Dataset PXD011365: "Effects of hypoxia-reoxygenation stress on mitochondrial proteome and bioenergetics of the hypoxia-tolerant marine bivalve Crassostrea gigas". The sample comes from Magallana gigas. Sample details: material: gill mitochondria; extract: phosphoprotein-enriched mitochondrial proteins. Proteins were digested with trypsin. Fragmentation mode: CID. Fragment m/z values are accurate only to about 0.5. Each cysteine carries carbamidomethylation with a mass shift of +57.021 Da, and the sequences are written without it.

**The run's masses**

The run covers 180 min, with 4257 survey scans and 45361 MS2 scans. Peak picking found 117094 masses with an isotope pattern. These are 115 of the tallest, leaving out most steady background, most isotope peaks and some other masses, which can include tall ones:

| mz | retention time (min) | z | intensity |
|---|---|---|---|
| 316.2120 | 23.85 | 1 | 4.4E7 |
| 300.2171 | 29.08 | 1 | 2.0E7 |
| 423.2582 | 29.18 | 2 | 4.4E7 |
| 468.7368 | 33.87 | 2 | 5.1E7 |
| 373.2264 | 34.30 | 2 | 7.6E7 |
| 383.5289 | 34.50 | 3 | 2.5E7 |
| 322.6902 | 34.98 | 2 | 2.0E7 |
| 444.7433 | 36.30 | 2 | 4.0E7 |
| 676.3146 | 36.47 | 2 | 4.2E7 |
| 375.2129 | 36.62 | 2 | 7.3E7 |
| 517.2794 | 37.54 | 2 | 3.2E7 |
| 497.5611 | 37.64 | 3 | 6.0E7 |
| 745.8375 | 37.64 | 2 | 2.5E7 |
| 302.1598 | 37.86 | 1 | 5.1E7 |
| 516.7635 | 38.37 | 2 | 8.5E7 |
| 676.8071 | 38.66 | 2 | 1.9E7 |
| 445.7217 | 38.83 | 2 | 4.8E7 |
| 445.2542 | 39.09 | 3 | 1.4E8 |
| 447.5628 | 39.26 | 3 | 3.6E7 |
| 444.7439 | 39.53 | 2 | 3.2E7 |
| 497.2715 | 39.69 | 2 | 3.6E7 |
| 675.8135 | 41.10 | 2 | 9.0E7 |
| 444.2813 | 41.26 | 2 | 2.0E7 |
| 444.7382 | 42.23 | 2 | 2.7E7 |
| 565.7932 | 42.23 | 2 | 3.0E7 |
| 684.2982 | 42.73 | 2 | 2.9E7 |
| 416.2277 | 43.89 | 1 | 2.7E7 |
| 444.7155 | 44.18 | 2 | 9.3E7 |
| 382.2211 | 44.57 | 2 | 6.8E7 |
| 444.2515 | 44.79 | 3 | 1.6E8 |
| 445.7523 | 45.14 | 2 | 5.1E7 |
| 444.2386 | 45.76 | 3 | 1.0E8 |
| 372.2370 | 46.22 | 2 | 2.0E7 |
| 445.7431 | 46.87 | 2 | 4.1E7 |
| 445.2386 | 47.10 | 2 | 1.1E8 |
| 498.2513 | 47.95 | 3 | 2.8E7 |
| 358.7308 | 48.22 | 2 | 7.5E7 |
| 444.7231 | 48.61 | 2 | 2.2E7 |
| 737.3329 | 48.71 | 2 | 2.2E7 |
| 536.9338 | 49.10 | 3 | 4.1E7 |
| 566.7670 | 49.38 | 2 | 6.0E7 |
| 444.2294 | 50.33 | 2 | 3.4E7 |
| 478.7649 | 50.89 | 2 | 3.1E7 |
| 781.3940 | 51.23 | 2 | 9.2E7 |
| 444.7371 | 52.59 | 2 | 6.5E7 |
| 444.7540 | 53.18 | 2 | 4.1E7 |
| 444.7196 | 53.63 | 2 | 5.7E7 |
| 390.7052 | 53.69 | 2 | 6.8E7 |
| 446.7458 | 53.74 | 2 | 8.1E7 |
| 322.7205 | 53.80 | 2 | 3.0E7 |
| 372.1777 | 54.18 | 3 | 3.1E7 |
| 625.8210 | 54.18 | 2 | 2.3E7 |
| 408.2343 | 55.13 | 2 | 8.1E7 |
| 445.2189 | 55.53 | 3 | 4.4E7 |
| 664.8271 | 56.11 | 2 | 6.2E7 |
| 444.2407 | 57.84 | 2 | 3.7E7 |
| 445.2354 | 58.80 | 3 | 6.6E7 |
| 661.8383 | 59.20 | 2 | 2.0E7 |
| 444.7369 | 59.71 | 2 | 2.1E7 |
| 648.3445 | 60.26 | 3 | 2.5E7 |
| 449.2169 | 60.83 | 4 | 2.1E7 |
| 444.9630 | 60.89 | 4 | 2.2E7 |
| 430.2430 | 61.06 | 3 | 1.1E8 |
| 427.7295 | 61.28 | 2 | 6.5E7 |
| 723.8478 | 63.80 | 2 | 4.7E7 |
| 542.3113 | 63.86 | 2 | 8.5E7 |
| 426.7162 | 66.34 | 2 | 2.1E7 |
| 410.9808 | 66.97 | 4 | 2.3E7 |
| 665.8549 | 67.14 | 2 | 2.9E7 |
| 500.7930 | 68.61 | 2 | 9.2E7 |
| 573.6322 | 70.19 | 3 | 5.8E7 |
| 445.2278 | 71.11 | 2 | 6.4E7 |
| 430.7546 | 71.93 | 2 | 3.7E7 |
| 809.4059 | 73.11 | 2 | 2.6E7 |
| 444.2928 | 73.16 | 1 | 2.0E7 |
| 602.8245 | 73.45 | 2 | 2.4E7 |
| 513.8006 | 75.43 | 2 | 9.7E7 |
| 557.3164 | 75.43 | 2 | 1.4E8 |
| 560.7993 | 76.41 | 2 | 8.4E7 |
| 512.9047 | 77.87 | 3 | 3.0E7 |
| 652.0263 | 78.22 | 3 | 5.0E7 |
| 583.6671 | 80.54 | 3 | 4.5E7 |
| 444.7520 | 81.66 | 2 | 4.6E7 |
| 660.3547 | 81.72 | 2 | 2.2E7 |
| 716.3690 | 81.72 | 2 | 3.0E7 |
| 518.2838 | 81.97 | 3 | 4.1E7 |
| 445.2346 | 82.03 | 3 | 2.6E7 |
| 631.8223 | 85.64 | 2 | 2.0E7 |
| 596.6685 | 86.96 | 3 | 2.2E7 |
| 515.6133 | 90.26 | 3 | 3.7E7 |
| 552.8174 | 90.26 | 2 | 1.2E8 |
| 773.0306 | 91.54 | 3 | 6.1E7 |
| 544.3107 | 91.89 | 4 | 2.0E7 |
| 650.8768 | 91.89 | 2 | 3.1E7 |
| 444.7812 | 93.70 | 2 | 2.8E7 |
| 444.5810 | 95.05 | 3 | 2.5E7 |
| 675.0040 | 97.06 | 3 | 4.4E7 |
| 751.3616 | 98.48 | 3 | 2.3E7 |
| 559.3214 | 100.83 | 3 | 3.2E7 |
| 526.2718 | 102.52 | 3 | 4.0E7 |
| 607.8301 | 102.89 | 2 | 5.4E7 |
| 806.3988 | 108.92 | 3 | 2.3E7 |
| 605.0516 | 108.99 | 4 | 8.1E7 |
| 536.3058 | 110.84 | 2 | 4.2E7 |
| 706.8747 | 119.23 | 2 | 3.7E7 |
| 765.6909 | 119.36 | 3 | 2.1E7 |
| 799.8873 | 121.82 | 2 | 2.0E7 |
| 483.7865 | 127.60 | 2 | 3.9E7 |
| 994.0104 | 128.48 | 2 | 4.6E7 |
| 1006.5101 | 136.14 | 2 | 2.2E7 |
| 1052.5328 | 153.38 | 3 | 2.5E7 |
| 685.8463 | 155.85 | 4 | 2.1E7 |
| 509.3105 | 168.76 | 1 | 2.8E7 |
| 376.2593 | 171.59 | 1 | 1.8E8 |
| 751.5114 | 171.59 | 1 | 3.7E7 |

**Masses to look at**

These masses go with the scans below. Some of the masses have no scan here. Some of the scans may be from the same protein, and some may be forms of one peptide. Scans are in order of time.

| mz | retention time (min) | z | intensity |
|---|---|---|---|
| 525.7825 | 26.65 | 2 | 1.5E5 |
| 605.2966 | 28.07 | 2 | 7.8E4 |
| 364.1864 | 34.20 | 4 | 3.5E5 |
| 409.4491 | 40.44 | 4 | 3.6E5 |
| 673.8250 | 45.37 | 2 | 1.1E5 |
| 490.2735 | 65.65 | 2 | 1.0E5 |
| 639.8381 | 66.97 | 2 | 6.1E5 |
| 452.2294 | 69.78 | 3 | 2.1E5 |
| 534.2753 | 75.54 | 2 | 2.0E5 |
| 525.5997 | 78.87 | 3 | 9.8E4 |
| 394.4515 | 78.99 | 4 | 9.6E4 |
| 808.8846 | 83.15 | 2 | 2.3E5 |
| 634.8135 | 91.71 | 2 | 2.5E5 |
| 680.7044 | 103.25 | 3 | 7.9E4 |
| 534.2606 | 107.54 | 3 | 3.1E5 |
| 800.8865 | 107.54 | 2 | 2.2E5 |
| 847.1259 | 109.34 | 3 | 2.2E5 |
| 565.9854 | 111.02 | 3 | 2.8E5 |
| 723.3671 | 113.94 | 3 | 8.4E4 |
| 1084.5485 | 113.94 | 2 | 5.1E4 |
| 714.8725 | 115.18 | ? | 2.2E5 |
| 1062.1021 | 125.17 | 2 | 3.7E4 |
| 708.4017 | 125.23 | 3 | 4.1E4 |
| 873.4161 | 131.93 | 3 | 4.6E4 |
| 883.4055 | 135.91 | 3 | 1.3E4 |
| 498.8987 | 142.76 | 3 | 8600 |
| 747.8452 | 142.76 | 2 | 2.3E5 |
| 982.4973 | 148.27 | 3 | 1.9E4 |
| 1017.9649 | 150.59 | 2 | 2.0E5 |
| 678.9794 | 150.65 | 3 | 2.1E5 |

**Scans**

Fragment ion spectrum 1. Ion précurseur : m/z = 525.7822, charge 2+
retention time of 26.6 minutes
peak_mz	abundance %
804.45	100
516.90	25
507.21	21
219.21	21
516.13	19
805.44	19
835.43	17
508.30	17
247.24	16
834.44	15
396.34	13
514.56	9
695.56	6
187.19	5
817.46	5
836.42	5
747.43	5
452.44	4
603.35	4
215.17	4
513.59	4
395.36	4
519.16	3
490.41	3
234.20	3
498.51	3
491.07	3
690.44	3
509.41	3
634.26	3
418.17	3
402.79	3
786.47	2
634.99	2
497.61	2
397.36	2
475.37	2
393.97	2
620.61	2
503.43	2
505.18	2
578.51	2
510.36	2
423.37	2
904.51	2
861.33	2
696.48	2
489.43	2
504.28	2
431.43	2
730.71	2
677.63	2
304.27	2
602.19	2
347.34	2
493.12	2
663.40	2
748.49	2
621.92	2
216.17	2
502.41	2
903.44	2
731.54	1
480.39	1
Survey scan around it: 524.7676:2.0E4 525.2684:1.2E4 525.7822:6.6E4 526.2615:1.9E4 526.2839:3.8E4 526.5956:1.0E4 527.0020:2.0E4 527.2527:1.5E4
Identified fragments: 234.20 [y2 +SK], 475.37 [y4 +QI], 603.35 [y5 +Q], 690.44 [y6 +S], 747.43 [y7 +G], 804.45 [y8 +G], 402.79 [y8++], 452.44 [y9++ +V], 247.24 [b2 +FV], 817.46 [b8], 786.47 [y8-H2O], 219.21 [a2], 516.90 [precursor-H2O++], 748.49 [y7 isotope], 805.44 [y8 isotope]
Candidate: FVGGSQQISK (99%)

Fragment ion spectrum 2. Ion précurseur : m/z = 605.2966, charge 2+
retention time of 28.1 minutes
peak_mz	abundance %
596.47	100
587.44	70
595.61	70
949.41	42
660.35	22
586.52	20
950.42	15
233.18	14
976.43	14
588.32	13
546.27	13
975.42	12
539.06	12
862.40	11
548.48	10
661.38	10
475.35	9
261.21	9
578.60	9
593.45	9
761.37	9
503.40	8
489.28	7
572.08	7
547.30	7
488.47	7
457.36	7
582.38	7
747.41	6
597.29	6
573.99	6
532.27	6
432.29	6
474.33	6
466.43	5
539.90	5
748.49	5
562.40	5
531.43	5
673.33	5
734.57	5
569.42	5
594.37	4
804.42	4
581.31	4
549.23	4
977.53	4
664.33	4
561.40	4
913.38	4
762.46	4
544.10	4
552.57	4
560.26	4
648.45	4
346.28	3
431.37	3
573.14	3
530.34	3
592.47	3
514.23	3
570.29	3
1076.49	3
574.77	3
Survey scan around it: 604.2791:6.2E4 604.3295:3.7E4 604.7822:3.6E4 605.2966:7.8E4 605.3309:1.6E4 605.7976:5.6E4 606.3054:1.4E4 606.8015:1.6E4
Identified fragments: 432.29 [y3 +QER], 489.28 [y4 +G], 546.27 [y5 +G], 660.35 [y6 +N], 761.37 [y7 +T], 862.40 [y8 +T], 949.41 [y9 +S], 475.35 [y9++], 261.21 [b2 +IF], 664.33 [b6], 431.37 [b4-H2O], 532.27 [b5-H2O], 233.18 [a2], 596.47 [precursor-H2O++], 661.38 [y6 isotope], 762.46 [y7 isotope], 950.42 [y9 isotope]
Candidate: IFSTTNGGQER (99%)

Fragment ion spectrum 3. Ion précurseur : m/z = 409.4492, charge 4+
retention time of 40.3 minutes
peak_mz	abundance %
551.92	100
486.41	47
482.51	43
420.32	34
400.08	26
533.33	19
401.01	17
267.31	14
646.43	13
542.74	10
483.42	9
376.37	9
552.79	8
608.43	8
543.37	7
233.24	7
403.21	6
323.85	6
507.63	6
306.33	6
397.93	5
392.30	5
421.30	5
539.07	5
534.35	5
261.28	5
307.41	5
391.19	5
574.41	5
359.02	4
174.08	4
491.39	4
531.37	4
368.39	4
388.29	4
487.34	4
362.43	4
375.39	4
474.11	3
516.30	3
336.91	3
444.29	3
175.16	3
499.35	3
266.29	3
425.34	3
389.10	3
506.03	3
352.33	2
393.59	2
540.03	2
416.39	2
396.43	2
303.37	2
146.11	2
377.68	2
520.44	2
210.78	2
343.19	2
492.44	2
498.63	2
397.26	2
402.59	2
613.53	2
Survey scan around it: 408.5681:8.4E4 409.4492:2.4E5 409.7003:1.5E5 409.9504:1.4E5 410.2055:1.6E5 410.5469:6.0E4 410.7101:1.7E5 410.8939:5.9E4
Identified fragments: none
Candidate: unassigned

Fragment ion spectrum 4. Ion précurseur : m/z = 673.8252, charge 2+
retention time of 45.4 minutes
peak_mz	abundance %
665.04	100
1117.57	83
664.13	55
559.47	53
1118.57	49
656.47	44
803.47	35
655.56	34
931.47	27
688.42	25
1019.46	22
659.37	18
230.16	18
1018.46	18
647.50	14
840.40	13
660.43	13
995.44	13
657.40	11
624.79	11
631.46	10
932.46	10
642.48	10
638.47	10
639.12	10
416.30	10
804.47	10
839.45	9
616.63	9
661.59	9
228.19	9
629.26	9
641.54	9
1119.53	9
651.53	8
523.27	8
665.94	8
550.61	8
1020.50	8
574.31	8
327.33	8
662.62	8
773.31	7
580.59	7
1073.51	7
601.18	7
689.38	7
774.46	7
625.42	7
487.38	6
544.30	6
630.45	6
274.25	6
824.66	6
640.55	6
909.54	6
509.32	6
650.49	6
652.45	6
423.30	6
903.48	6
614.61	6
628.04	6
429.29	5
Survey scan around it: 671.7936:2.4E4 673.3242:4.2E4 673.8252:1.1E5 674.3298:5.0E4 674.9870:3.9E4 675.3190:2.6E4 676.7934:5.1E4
Identified fragments: 274.25 [y2 +VR], 487.38 [y4 +NV], 574.31 [y5 +S], 631.46 [y6 +G], 688.42 [y7 +G], 803.47 [y8 +D], 931.47 [y9 +Q], 1117.57 [y10 +W], 559.47 [y10++], 230.16 [b2 +TQ], 416.30 [b3 +W], 544.30 [b4 +Q], 659.37 [b5 +D], 773.31 [b7 +GG], 1073.51 [b10 +SNV], 665.04 [precursor-H2O++], 689.38 [y7 isotope], 804.47 [y8 isotope], 932.46 [y9 isotope], 1118.57 [y10 isotope]
Candidate: TQWQDGGSNVVR (99%)

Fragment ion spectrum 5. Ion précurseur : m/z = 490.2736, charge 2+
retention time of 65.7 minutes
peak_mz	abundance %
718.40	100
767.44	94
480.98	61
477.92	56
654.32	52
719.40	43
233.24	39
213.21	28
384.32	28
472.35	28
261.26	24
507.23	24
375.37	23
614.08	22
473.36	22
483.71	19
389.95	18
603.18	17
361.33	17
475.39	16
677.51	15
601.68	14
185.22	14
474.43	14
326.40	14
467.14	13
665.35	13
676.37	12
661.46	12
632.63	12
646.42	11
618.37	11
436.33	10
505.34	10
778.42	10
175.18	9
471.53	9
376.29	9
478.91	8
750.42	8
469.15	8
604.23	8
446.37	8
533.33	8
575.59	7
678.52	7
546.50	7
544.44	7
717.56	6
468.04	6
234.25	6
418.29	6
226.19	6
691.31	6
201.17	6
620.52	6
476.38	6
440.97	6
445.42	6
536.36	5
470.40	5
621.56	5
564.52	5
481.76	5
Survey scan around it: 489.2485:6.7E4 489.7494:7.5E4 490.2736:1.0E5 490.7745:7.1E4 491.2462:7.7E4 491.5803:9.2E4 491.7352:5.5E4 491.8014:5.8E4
Identified fragments: 175.18 [y1 +R], 436.33 [y3 +CT], 507.23 [y4 +A], 654.32 [y5 +F], 767.44 [y6 +I], 384.32 [y6++], 440.97 [y7++ +I], 213.21 [b2 +VI], 326.40 [b3 +I], 544.44 [b5 +FA], 418.29 [y3-H2O], 750.42 [y6-NH3], 185.22 [a2], 445.42 [a4], 480.98 [precursor-H2O++]
Candidate: VIIFACTR (99%)

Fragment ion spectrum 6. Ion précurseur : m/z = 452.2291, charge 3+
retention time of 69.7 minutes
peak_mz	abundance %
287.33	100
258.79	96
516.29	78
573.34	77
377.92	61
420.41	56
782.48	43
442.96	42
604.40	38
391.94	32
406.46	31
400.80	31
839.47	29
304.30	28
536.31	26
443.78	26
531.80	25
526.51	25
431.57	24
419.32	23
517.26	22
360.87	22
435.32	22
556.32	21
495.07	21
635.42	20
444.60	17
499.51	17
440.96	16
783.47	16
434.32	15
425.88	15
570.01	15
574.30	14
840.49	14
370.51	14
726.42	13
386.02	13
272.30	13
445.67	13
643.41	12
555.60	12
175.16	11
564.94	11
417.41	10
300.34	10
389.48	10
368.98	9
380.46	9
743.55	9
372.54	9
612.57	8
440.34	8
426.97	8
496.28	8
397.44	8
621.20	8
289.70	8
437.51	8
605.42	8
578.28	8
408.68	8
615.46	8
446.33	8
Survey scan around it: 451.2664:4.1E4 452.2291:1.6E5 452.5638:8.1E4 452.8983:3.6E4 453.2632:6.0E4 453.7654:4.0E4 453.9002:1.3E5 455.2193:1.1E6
Identified fragments: 175.16 [y1 +R], 304.30 [y2 +E], 419.32 [y3 +D], 516.29 [y4 +P], 258.79 [y4++], 573.34 [y5 +G], 287.33 [y5++], 360.87 [y6++ +F], 389.48 [y7++ +G], 564.94 [y10++ +HVN(deam)], 578.28 [b5], 289.70 [b5++], 635.42 [b6 +G], 782.48 [b7 +F], 391.94 [b7++], 839.47 [b8 +G], 420.41 [b8++], 526.51 [b10++ +PD], 517.26 [y4 isotope], 574.30 [y5 isotope], 783.47 [b7 isotope], 840.49 [b8 isotope]
Candidate: ILHVN(deam)GFGPDER (95%)

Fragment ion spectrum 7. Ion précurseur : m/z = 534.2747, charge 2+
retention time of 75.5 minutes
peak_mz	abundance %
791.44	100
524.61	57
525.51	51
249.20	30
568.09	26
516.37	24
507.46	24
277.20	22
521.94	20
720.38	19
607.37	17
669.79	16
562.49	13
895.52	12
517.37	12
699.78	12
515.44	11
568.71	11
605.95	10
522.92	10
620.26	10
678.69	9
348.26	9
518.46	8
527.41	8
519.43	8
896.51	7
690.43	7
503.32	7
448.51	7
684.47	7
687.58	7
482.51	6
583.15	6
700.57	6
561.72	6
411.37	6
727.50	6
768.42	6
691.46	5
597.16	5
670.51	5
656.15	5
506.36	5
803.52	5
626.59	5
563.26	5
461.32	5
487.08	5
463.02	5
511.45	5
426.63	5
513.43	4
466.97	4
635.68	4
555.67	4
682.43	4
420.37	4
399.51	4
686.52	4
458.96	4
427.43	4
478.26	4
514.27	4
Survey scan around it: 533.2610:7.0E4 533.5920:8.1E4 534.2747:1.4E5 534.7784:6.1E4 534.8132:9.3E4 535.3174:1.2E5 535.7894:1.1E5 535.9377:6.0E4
Identified fragments: 478.26 [y4], 607.37 [y5 +E], 720.38 [y6 +L], 791.44 [y7 +A], 277.20 [b2 +YL], 348.26 [b3 +A], 461.32 [b4 +L], 249.20 [a2]
Candidate: YLALEMAEK (45%)

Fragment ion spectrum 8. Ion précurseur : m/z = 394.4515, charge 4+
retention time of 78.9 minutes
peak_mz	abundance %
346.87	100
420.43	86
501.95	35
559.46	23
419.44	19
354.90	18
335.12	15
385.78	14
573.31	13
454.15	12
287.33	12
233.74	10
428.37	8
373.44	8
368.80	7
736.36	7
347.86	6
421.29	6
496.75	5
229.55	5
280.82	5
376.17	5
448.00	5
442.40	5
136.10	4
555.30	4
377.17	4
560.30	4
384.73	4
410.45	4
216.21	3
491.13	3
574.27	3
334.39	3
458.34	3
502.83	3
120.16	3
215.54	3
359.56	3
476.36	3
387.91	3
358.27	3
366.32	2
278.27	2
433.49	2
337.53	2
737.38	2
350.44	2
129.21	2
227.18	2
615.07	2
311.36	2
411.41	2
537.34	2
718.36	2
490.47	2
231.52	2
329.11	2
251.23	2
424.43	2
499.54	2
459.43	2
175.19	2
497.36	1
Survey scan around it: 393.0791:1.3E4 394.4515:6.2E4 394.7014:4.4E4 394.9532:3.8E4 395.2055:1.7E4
Identified fragments: 233.74 [y3++ +YKR], 346.87 [y5++ +PE], 420.43 [y6++ +F], 501.95 [y7++ +Y], 335.12 [y7+++], 559.46 [y8++ +D], 454.15 [y10+++ +IE], 216.21 [b2 +SK], 458.34 [b4 +IE], 573.31 [b5 +D], 287.33 [b5++], 736.36 [b6 +Y], 368.80 [b6++], 442.40 [b7++ +F], 120.16 [imm F], 136.10 [imm Y], 574.27 [b5 isotope], 737.38 [b6 isotope]
Candidate: SKIEDYFPEYKR (99%)

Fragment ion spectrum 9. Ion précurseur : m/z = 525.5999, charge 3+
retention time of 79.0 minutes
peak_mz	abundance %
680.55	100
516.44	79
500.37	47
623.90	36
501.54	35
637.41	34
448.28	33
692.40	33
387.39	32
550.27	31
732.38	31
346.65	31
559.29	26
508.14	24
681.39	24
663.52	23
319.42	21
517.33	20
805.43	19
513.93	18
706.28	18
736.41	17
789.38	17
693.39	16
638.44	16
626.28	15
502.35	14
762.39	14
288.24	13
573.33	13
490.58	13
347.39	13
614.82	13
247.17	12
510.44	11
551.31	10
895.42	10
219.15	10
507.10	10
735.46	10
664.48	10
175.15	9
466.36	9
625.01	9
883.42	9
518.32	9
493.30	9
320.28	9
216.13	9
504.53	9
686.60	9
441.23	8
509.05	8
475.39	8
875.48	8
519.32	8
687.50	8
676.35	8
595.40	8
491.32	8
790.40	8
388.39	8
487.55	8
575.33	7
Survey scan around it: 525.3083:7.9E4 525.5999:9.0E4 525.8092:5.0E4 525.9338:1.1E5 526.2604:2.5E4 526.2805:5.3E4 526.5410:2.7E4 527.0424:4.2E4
The same neutral mass as scan 8, in a different charge state and at about the same time. The peaks in common include scan 8's b2, b5, b6, y5++ and y8++.
Identified fragments: 175.15 [y1 +R], 466.36 [y3 +YK], 595.40 [y4 +E], 692.40 [y5 +P], 346.65 [y5++], 559.29 [y8++ +DYF], 623.90 [y9++ +E], 680.55 [y10++ +I], 216.13 [b2 +SK], 573.33 [b5 +IED], 736.41 [b6 +Y], 883.42 [b7 +F], 448.28 [y3-H2O], 441.23 [b4-NH3], 693.39 [y5 isotope]
Candidate: SKIEDYFPEYKR (99%)

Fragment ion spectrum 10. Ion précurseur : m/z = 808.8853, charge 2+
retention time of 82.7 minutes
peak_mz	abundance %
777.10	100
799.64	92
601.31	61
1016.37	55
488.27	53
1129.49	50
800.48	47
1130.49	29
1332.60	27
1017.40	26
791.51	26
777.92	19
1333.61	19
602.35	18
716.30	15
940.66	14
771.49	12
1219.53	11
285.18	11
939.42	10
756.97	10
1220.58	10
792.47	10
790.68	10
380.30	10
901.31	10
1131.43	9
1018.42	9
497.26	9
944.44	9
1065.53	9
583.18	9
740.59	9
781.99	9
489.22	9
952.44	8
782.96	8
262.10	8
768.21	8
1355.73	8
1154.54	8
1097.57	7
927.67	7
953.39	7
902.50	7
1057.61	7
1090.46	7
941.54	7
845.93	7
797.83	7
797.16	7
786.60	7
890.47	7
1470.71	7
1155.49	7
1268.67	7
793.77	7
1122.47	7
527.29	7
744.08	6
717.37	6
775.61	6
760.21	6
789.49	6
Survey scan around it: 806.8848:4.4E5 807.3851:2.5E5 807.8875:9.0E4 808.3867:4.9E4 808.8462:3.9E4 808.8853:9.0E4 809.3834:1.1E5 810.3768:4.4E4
Identified fragments: 262.10 [y2 +DK], 488.27 [y4 +PE], 601.31 [y5 +L], 716.30 [y6 +D], 1090.46 [y9 +M(ox)NI], 1219.53 [y10 +E], 1332.60 [y11 +L], 740.59 [y12++ +F], 285.18 [b2 +HF], 527.29 [b4 +LE], 901.31 [b7 +M(ox)NI], 1016.37 [b8 +D], 1129.49 [b9 +L], 1355.73 [b11 +PE], 1470.71 [b12 +D], 380.30 [b3-H2O], 799.64 [precursor-H2O++], 489.22 [y4 isotope], 602.35 [y5 isotope], 717.37 [y6 isotope], 1017.40 [b8 isotope], 1130.49 [b9 isotope], 1220.58 [y10 isotope], 1333.61 [y11 isotope]
Candidate: HFLEM(ox)NIDLPEDK (99%)

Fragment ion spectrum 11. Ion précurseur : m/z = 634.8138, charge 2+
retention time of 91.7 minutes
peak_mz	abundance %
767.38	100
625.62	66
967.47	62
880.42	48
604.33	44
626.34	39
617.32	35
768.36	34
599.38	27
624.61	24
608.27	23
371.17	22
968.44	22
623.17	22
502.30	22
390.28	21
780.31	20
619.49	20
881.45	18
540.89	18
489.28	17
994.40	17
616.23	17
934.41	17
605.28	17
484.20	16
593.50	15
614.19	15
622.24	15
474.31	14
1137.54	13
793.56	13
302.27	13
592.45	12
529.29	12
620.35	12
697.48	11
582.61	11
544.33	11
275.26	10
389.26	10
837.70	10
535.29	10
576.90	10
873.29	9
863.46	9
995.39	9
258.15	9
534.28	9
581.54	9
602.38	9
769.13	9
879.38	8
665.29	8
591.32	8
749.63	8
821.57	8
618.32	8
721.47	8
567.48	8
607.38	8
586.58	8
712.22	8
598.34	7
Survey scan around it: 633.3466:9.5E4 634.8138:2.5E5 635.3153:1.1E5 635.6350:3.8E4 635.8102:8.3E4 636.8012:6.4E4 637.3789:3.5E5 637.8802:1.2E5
Identified fragments: 275.26 [y2 +QK], 390.28 [y3 +D], 489.28 [y4 +V], 604.33 [y5 +D], 767.38 [y6 +Y], 880.42 [y7 +L], 967.47 [y8 +S], 540.89 [y9++ +L], 1137.54 [y10 +G], 302.27 [b3 +MGL], 389.26 [b4 +S], 502.30 [b5 +L], 665.29 [b6 +Y], 780.31 [b7 +D], 879.38 [b8 +V], 994.40 [b9 +D], 258.15 [y2-NH3], 863.46 [y7-NH3], 371.17 [b4-H2O], 474.31 [a5], 484.20 [y8++ or b5-H2O], 625.62 [precursor-H2O++], 605.28 [y5 isotope], 768.36 [y6 isotope], 881.45 [y7 isotope], 968.44 [y8 isotope], 995.39 [b9 isotope]
Candidate: MGLSLYDVDQK (99%)

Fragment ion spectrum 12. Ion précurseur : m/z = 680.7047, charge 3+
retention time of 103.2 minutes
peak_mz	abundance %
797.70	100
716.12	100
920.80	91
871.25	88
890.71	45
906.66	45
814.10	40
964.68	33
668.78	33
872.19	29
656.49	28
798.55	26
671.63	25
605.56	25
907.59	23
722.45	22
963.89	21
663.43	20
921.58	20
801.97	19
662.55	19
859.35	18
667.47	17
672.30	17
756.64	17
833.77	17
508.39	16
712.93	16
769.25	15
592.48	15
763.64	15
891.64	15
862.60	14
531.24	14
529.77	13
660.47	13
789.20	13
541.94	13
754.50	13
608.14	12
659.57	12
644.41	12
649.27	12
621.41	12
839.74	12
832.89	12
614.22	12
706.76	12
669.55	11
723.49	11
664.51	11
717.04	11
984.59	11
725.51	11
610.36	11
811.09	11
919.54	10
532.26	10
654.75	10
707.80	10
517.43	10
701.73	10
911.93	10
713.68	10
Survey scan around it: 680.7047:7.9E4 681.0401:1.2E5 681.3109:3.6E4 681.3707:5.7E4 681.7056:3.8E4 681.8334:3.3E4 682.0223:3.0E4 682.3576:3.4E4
Identified fragments: 621.41 [y5], 722.45 [y6 +T], 517.43 [y9++ +PTI], 716.12 [y13++], 797.70 [y14++ +Y], 871.25 [y15++ +F], 920.80 [y16++ +V], 610.36 [b5], 667.47 [b6 +G], 723.49 [y6 isotope]
Candidate: ISVFYGPDKPTITLTPYK (99%)

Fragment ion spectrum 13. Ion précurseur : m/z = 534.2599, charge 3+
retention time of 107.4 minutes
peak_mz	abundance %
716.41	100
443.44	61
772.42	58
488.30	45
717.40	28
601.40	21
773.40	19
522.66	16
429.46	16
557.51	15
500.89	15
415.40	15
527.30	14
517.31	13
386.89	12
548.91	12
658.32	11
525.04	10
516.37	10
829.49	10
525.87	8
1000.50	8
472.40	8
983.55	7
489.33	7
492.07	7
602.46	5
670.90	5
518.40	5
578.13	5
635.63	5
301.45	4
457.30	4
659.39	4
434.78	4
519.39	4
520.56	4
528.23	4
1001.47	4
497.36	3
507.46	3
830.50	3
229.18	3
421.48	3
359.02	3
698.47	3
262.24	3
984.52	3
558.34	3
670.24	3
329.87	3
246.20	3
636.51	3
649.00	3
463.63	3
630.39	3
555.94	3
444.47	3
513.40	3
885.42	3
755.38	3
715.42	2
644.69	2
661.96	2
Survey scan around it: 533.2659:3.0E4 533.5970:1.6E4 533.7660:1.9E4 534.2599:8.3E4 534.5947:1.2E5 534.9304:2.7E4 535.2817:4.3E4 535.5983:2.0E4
Relative to scan 10, the neutral mass is about 16.00 Da lighter. Recurring here: scan 10's b4, y2, y4, y5 and y6. Shifted by that mass: that scan's b7 to 885.42, b8 to 1000.50.
Identified fragments: 262.24 [y2 +DK], 488.30 [y4 +PE], 601.40 [y5 +L], 716.41 [y6 +D], 829.49 [y7 +I], 415.40 [y7++], 472.40 [y8++ +N], 527.30 [b4], 658.32 [b5 +M], 772.42 [b6 +N], 386.89 [b6++], 885.42 [b7 +I], 443.44 [b7++], 1000.50 [b8 +D], 500.89 [b8++], 557.51 [b9++ +L], 755.38 [b6-NH3], 489.33 [y4 isotope], 528.23 [b4 isotope], 659.39 [b5 isotope], 717.40 [y6 isotope], 773.40 [b6 isotope], 830.50 [y7 isotope], 1001.47 [b8 isotope]
Candidate: HFLEMNIDLPEDK (99%)

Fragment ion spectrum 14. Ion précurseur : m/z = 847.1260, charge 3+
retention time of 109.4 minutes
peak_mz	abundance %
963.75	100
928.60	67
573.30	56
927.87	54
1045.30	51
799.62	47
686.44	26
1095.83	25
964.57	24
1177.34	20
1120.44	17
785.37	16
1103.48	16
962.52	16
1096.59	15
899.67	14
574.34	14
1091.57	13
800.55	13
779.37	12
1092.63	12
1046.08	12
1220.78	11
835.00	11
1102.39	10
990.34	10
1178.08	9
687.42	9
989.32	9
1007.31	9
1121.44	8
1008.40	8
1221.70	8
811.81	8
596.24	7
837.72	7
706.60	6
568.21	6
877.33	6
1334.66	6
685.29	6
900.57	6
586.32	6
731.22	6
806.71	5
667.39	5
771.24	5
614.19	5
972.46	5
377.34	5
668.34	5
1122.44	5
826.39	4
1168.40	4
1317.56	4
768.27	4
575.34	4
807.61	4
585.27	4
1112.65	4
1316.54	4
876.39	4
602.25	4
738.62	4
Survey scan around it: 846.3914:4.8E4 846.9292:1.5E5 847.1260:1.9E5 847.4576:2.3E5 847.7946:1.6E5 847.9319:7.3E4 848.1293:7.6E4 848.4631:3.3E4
Identified fragments: 602.25 [y6], 1112.65 [y11], 706.60 [y14++ +SVL], 771.24 [y15++ +E], 799.62 [y16++ +G], 899.67 [y18++ +LS], 963.75 [y20++ +AG], 1045.30 [y21++ +Y], 1095.83 [y22++ +T], 1177.34 [y23++ +Y], 785.37 [y23+++], 1220.78 [y24++ +S], 614.19 [b5], 685.29 [b6 +A], 585.27 [y6-NH3], 596.24 [b5-H2O], 667.39 [b6-H2O], 586.32 [a5], 927.87 [y19++ or y9]
Candidate: VSYTYAGLSGESVLGKPEVVSVIGK (99%)

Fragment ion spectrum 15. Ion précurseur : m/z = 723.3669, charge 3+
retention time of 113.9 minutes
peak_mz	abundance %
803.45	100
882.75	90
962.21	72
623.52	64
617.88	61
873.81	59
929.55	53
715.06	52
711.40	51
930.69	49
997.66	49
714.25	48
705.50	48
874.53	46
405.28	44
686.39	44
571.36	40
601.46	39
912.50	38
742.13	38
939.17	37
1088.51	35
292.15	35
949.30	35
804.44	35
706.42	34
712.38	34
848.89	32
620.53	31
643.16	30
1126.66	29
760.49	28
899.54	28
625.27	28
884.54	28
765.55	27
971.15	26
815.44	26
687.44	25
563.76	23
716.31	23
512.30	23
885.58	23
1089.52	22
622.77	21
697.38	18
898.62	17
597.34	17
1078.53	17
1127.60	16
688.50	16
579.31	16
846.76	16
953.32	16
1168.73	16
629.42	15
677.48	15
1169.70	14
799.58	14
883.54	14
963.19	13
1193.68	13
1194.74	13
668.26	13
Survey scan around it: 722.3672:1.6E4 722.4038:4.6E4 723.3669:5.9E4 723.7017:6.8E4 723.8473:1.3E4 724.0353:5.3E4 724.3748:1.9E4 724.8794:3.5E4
Identified fragments: 571.36 [y5], 686.39 [y6 +D], 815.44 [y7 +E], 929.55 [y8 +N], 643.16 [y11++ +LEL], 882.75 [y16++], 939.17 [y17++ +I], 292.15 [b2 +YQ], 405.28 [b3 +I], 714.25 [b6 +PPD], 884.54 [b8 +AV], 1126.66 [b10 +LE], 563.76 [b10++], 620.53 [b11++ +L], 677.48 [b12++ +N], 742.13 [b13++ +E], 799.58 [b14++ +D], 912.50 [b16++ +PE], 962.21 [b17++ +V], 697.38 [b6-NH3], 997.66 [b18++ or b9], 687.44 [y6 isotope], 1127.60 [b10 isotope]
Candidate: YQIPPDAVLELNEDPEVAR (99%)

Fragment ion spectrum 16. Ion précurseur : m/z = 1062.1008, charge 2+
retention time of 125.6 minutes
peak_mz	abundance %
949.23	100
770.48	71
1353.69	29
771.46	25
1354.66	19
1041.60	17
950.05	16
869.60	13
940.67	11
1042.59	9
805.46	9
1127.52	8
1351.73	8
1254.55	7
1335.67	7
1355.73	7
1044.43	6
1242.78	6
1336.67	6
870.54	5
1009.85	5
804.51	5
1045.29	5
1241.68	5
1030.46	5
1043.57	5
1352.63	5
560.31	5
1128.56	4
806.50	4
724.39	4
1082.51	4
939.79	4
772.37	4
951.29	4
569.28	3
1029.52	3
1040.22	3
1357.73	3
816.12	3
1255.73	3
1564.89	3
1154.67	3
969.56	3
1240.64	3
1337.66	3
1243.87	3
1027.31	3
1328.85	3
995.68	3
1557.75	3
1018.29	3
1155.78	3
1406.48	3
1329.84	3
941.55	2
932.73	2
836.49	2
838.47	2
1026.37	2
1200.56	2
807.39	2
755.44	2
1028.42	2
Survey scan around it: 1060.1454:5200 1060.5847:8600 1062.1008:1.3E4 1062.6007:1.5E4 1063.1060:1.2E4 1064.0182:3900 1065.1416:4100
Identified fragments: 560.31 [y6], 770.48 [y8 +PI], 869.60 [y9 +V], 940.67 [y10 +A], 1041.60 [y11 +T], 1154.67 [y12 +I], 1241.68 [y13 +S], 1328.85 [y14 +S], 1557.75 [y16 +ND], 949.23 [y19++ +PEL], 969.56 [b9], 1082.51 [b10 +I], 1254.55 [b12 +TA], 1353.69 [b13 +V], 1335.67 [b13-H2O], 771.46 [y8 isotope], 870.54 [y9 isotope], 1042.59 [y11 isotope], 1155.78 [y12 isotope], 1255.73 [b12 isotope], 1329.84 [y14 isotope], 1354.66 [b13 isotope]
Candidate: IIPELNDSSITAVPISVGGIK (99%)

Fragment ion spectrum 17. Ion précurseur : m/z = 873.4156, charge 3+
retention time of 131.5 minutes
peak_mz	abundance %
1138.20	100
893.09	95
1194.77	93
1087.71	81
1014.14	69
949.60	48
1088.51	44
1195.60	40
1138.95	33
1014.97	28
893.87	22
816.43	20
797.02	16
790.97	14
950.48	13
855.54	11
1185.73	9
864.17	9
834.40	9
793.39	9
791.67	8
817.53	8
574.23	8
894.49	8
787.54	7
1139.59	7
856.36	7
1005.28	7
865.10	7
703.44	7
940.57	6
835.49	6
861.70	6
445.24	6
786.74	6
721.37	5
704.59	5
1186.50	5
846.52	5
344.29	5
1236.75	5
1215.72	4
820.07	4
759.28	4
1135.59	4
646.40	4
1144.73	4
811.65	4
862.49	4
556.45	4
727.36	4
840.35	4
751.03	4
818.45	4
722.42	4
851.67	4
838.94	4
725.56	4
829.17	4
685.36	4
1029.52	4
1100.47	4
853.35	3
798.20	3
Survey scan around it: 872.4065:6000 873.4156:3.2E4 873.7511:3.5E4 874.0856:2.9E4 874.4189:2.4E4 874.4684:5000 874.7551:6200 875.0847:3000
Identified fragments: 646.40 [y5], 793.39 [y6 +F], 1100.47 [y8 +CF], 893.09 [y14++], 949.60 [y15++ +L], 1014.14 [y16++ +E], 1087.71 [y17++ +F], 1138.20 [y18++ +T], 1194.77 [y19++ +L], 797.02 [y19+++], 344.29 [b3 +TEL], 445.24 [b4 +T], 721.37 [b6 +FE], 834.40 [b7 +L], 1236.75 [b20++], 1185.73 [y19-H2O++], 790.97 [y19-H2O+++], 574.23 [b5-H2O], 816.43 [b7-H2O], 817.53 [b7-H2O isotope]
Candidate: TELTFELPDSEKQCFFEQIEK (99%)

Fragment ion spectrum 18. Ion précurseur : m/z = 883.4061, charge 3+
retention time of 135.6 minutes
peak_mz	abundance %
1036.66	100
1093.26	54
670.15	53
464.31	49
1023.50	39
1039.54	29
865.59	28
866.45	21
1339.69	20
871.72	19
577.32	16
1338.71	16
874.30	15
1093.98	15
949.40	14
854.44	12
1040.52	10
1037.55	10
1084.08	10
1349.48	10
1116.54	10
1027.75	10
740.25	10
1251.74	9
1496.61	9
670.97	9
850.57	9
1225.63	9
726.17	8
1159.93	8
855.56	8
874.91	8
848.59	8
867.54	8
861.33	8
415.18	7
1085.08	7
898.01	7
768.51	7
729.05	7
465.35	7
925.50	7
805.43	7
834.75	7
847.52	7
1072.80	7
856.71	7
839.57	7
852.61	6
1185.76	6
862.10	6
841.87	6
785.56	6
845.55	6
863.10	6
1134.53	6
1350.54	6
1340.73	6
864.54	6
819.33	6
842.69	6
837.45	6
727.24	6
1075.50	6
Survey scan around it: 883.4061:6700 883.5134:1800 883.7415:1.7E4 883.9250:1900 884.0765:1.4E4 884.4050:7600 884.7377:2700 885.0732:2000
Identified fragments: 464.31 [y4], 577.32 [y5 +L], 854.44 [y7 +NY], 925.50 [y8 +A], 1039.54 [y9 +N], 850.57 [y15++], 949.40 [b8], 1349.48 [b12], 1496.61 [b13 +F], 805.43 [b14++ +I], 898.01 [b16++ +NA], 1036.66 [b18++ +NY], 1093.26 [b19++ +L], 1251.74 [b22++ +PGY], 837.45 [y7-NH3], 1134.53 [y10-H2O], 1084.08 [b19-H2O++], 465.35 [y4 isotope], 855.56 [y7 isotope], 1040.52 [y9 isotope], 1350.54 [b12 isotope]
Candidate: LM(ox)LTEDDDPSTDFINANYLPGYK (90%)

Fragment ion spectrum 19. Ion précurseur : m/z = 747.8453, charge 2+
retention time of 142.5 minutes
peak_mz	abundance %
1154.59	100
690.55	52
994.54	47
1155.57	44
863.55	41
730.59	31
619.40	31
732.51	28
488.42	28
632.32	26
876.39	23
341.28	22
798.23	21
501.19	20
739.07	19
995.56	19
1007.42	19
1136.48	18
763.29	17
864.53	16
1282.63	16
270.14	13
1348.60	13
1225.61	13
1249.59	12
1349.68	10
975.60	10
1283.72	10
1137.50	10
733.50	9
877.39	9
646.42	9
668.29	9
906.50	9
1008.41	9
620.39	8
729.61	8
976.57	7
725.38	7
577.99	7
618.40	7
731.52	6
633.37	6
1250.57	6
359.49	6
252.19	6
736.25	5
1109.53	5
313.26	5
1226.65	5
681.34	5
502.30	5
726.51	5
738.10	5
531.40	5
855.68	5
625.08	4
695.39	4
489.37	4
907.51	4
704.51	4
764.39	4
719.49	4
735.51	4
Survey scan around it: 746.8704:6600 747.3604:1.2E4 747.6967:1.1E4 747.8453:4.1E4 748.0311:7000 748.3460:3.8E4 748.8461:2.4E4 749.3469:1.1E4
Identified fragments: 359.49 [y3 +LVK], 488.42 [y4 +E], 619.40 [y5 +M], 732.51 [y6 +L], 863.55 [y7 +M], 994.54 [y8 +M], 1154.59 [y9 +C], 577.99 [y9++], 1225.61 [y10 +A], 1282.63 [y11 +G], 690.55 [y12++ +P], 270.14 [b3 +DPG], 501.19 [b5 +AC], 632.32 [b6 +M], 763.29 [b7 +M], 876.39 [b8 +L], 1007.42 [b9 +M], 1136.48 [b10 +E], 1249.59 [b11 +L], 1348.60 [b12 +V], 681.34 [y12-H2O++], 252.19 [b3-H2O], 313.26 [a4], 341.28 [b4 or y3-H2O], 739.07 [precursor-H2O++], 489.37 [y4 isotope], 502.30 [b5 isotope], 620.39 [y5 isotope], 633.37 [b6 isotope], 733.50 [y6 isotope], 764.39 [b7 isotope], 864.53 [y7 isotope], 877.39 [b8 isotope], 995.56 [y8 isotope], 1008.41 [b9 isotope], 1137.50 [b10 isotope], 1155.57 [y9 isotope], 1226.65 [y10 isotope], 1250.57 [b11 isotope], 1283.72 [y11 isotope], 1349.68 [b12 isotope]
Candidate: DPGACMMLMELVK (99%)

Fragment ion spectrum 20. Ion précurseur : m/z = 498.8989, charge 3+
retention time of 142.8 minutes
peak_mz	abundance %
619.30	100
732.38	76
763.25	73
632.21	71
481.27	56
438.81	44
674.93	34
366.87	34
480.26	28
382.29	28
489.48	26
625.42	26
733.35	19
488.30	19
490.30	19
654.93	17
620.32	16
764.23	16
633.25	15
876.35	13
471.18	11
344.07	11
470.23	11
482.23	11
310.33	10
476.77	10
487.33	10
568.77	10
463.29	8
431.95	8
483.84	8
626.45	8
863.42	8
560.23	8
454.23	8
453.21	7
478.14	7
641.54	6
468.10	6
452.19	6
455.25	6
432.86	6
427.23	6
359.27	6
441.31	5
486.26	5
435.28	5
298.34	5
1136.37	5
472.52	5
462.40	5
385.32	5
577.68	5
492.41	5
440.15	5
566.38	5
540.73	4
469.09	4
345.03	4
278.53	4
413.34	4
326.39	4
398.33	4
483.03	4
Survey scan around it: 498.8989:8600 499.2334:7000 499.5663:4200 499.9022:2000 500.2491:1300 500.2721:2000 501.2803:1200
Same neutral mass as scan 19, in a different charge state and at about the same time. The peaks in common include scan 19's b8, b10, y3, y4, y5, y6, y7 and y9++.
Identified fragments: 359.27 [y3 +LVK], 488.30 [y4 +E], 619.30 [y5 +M], 310.33 [y5++], 732.38 [y6 +L], 366.87 [y6++], 863.42 [y7 +M], 577.68 [y9++ +CM], 632.21 [b6], 763.25 [b7 +M], 382.29 [b7++], 876.35 [b8 +L], 438.81 [b8++], 1136.37 [b10 +ME], 625.42 [b11++ +L], 674.93 [b12++ +V], 470.23 [y4-H2O], 471.18 [y4-NH3], 568.77 [b10++ or y9-H2O++], 620.32 [y5 isotope], 633.25 [b6 isotope], 733.35 [y6 isotope], 764.23 [b7 isotope]
Candidate: DPGACMMLMELVK (99%)

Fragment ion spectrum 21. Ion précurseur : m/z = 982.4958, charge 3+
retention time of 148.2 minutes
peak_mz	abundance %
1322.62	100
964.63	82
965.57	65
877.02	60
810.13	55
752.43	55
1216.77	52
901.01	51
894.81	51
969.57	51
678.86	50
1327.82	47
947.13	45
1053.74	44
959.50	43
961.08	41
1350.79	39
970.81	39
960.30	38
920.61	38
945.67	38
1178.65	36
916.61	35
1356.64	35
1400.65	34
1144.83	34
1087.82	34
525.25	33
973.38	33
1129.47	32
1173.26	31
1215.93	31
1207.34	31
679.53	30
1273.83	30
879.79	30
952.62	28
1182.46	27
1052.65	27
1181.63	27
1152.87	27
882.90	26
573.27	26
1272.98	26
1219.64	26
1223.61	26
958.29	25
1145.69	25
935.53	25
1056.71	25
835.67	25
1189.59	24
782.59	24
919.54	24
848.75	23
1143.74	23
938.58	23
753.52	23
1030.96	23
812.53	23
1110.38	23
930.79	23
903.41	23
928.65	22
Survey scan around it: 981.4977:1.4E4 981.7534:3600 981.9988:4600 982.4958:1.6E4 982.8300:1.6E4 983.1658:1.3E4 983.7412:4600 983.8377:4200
Identified fragments: 920.61 [y9], 573.27 [y11++ +PQ], 1356.64 [y13 +PN], 752.43 [y14++ +F], 810.13 [y15++ +D], 945.67 [y18++ +GTI], 1053.74 [y20++ +ES], 1110.38 [y21++ +L], 1223.61 [y23++ +QV], 969.57 [b9], 1056.71 [b10 +S], 1327.82 [b13 +GTI], 901.01 [b17++], 1400.65 [b27++], 903.41 [y9-NH3], 952.62 [b9-NH3], 1207.34 [b23-H2O++], 812.53 [a8]
Candidate: FVPGVQVLESGTIDFPNPQSSACSPLAK (90%)

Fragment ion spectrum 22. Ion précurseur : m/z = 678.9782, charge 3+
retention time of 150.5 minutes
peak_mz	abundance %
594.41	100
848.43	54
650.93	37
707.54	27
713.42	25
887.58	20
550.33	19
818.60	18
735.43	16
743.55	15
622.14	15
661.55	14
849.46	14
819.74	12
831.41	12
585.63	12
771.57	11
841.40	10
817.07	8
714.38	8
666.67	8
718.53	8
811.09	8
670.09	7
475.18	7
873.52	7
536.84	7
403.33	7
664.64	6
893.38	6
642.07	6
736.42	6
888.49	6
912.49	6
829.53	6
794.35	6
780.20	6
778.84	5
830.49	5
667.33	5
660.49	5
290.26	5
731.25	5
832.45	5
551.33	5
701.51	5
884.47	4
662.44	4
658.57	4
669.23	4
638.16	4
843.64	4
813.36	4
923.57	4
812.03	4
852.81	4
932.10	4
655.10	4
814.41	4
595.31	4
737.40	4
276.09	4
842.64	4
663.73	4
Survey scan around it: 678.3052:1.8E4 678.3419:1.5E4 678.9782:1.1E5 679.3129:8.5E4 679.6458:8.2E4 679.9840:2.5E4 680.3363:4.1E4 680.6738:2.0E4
Identified fragments: 290.26 [y2 +DR], 403.33 [y3 +L], 550.33 [y4 +F], 713.42 [y5 +Y], 841.40 [y6 +Q], 912.49 [y7 +A], 536.84 [y8++ +C], 594.41 [y9++ +D], 650.93 [y10++ +I], 707.54 [y11++ +L], 771.57 [y12++ +Q], 622.14 [b5], 735.43 [b6 +L], 848.43 [b7 +I], 743.55 [b12++], 817.07 [b13++ +F], 831.41 [b7-NH3], 551.33 [y4 isotope], 714.38 [y5 isotope], 736.42 [b6 isotope], 832.45 [b7-NH3 isotope], 849.46 [b7 isotope]
Candidate: SNEYQLIDCAQYFLDR (99%)

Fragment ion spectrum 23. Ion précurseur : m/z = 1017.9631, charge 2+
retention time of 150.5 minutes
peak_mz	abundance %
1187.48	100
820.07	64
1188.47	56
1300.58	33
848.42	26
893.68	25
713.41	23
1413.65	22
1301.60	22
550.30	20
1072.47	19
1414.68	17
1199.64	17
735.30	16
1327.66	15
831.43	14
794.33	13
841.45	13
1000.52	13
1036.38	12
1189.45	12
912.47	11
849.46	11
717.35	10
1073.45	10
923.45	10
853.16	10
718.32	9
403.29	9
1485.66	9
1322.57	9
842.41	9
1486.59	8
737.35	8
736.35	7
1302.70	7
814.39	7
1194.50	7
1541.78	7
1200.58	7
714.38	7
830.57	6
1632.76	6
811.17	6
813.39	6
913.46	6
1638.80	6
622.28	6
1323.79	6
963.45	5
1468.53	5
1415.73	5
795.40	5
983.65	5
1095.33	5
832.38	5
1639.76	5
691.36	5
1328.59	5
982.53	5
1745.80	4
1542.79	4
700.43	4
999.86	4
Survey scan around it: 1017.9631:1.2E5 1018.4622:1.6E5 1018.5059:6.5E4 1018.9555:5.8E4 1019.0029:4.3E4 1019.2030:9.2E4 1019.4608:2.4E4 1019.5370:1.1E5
The same neutral mass as scan 22, at another charge and at about the same time. The peaks in common include scan 22's b5, b6, b7, y3, y4, y5, y6 and y7.
Identified fragments: 403.29 [y3 +LDR], 550.30 [y4 +F], 713.41 [y5 +Y], 841.45 [y6 +Q], 912.47 [y7 +A], 1072.47 [y8 +C], 1187.48 [y9 +D], 1300.58 [y10 +I], 1413.65 [y11 +L], 1541.78 [y12 +Q], 853.16 [y13++ +Y], 622.28 [b5], 735.30 [b6 +L], 848.42 [b7 +I], 963.45 [b8 +D], 1194.50 [b10 +CA], 1322.57 [b11 +Q], 1485.66 [b12 +Y], 1632.76 [b13 +F], 1745.80 [b14 +L], 717.35 [b6-H2O], 831.43 [b7-NH3], 1468.53 [b12-NH3], 714.38 [y5 isotope], 736.35 [b6 isotope], 832.38 [b7-NH3 isotope], 842.41 [y6 isotope], 849.46 [b7 isotope], 913.46 [y7 isotope], 1073.45 [y8 isotope], 1188.47 [y9 isotope], 1301.60 [y10 isotope], 1414.68 [y11 isotope], 1486.59 [b12 isotope], 1542.79 [y12 isotope]
Candidate: SNEYQLIDCAQYFLDR (99%)

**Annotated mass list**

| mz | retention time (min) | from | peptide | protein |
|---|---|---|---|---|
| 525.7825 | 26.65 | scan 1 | FVGGSQQISK | maoA |
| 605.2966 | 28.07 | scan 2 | IFSTTNGGQER | maoA |
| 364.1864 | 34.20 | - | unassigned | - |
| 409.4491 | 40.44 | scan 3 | unassigned | - |
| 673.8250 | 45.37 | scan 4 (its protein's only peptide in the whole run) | TQWQDGGSNVVR | Fibronectin type-III domain-containing protein (A0A8W8LU69) (rests on one peptide) |
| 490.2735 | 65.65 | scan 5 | VIIFACTR | protein-tyrosine-phosphatase (A0A8W8J6W9) |
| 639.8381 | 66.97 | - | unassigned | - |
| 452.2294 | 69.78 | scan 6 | ILHVN(deam)GFGPDER | Guanine nucleotide-binding protein G(s) subunit alpha (K1QTU5) |
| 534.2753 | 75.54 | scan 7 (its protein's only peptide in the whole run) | YLALEMAEK (only a guess) | Metastasis suppressor protein 1 (K1RNZ2), if the peptide is right (rests on one peptide) |
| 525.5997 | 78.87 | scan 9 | SKIEDYFPEYKR | Guanine nucleotide-binding protein G(s) subunit alpha (K1QTU5) |
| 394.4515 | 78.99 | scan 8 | SKIEDYFPEYKR | Guanine nucleotide-binding protein G(s) subunit alpha (K1QTU5) |
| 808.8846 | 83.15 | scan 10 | HFLEM(ox)NIDLPEDK | Reticulon-like protein (A0A8W8I7Z2) |
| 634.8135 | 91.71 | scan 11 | MGLSLYDVDQK | ABC1 atypical kinase-like domain-containing protein (A0A8W8MYX9) |
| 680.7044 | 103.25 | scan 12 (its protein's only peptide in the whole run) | ISVFYGPDKPTITLTPYK | Ig-like domain-containing protein (A0A8W8JBC9) (rests on one peptide) |
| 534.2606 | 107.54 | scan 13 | HFLEMNIDLPEDK | Reticulon-like protein (A0A8W8I7Z2) |
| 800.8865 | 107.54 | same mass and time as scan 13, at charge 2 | HFLEMNIDLPEDK | Reticulon-like protein (A0A8W8I7Z2) |
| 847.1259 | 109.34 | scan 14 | VSYTYAGLSGESVLGKPEVVSVIGK | Transmembrane protein 43 (A0A8W8LNY9) |
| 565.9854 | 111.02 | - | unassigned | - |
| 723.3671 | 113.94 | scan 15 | YQIPPDAVLELNEDPEVAR | Guanine nucleotide-binding protein G(s) subunit alpha (K1QTU5) |
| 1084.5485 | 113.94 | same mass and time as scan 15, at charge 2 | YQIPPDAVLELNEDPEVAR | Guanine nucleotide-binding protein G(s) subunit alpha (K1QTU5) |
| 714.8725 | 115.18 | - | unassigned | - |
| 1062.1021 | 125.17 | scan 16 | IIPELNDSSITAVPISVGGIK | Egal-1 winged helix domain-containing protein (K1R391) |
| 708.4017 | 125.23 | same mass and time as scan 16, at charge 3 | IIPELNDSSITAVPISVGGIK | Egal-1 winged helix domain-containing protein (K1R391) |
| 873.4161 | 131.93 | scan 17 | TELTFELPDSEKQCFFEQIEK | GOLD domain-containing protein (A0A8W8NVF4) |
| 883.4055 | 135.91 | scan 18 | LM(ox)LTEDDDPSTDFINANYLPGYK | protein-tyrosine-phosphatase (A0A8W8J6W9) |
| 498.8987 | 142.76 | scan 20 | DPGACMMLMELVK | methylmalonate-semialdehyde dehydrogenase (CoA acylating) (K1R252) |
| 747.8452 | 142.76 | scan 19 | DPGACMMLMELVK | methylmalonate-semialdehyde dehydrogenase (CoA acylating) (K1R252) |
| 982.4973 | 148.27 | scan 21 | FVPGVQVLESGTIDFPNPQSSACSPLAK | NFU1 iron-sulfur cluster scaffold homolog, mitochondrial (A0A8W8L0J4) |
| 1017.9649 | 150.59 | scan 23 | SNEYQLIDCAQYFLDR | Guanine nucleotide-binding protein G(s) subunit alpha (K1QTU5) |
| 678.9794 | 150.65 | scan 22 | SNEYQLIDCAQYFLDR | Guanine nucleotide-binding protein G(s) subunit alpha (K1QTU5) |

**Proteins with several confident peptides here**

- Scans 1 and 2: 2 peptides of Amine oxidase (maoA, Q70PK2, Magallana gigas). These scans cover residues 202-212 and 214-223 of its 521 residues.
- Scans 5 and 18: 2 peptides of protein-tyrosine-phosphatase (A0A8W8J6W9, Magallana gigas). These scans cover residues 1265-1272 and 1420-1442 of its 1678 residues.
- Scans 6, 8, 9, 15, 22 and 23: 4 peptides of Guanine nucleotide-binding protein G(s) subunit alpha (CGI_10022272, K1QTU5, Magallana gigas). These scans cover residues 61-72, 185-200 and 325-355 of its 413 residues.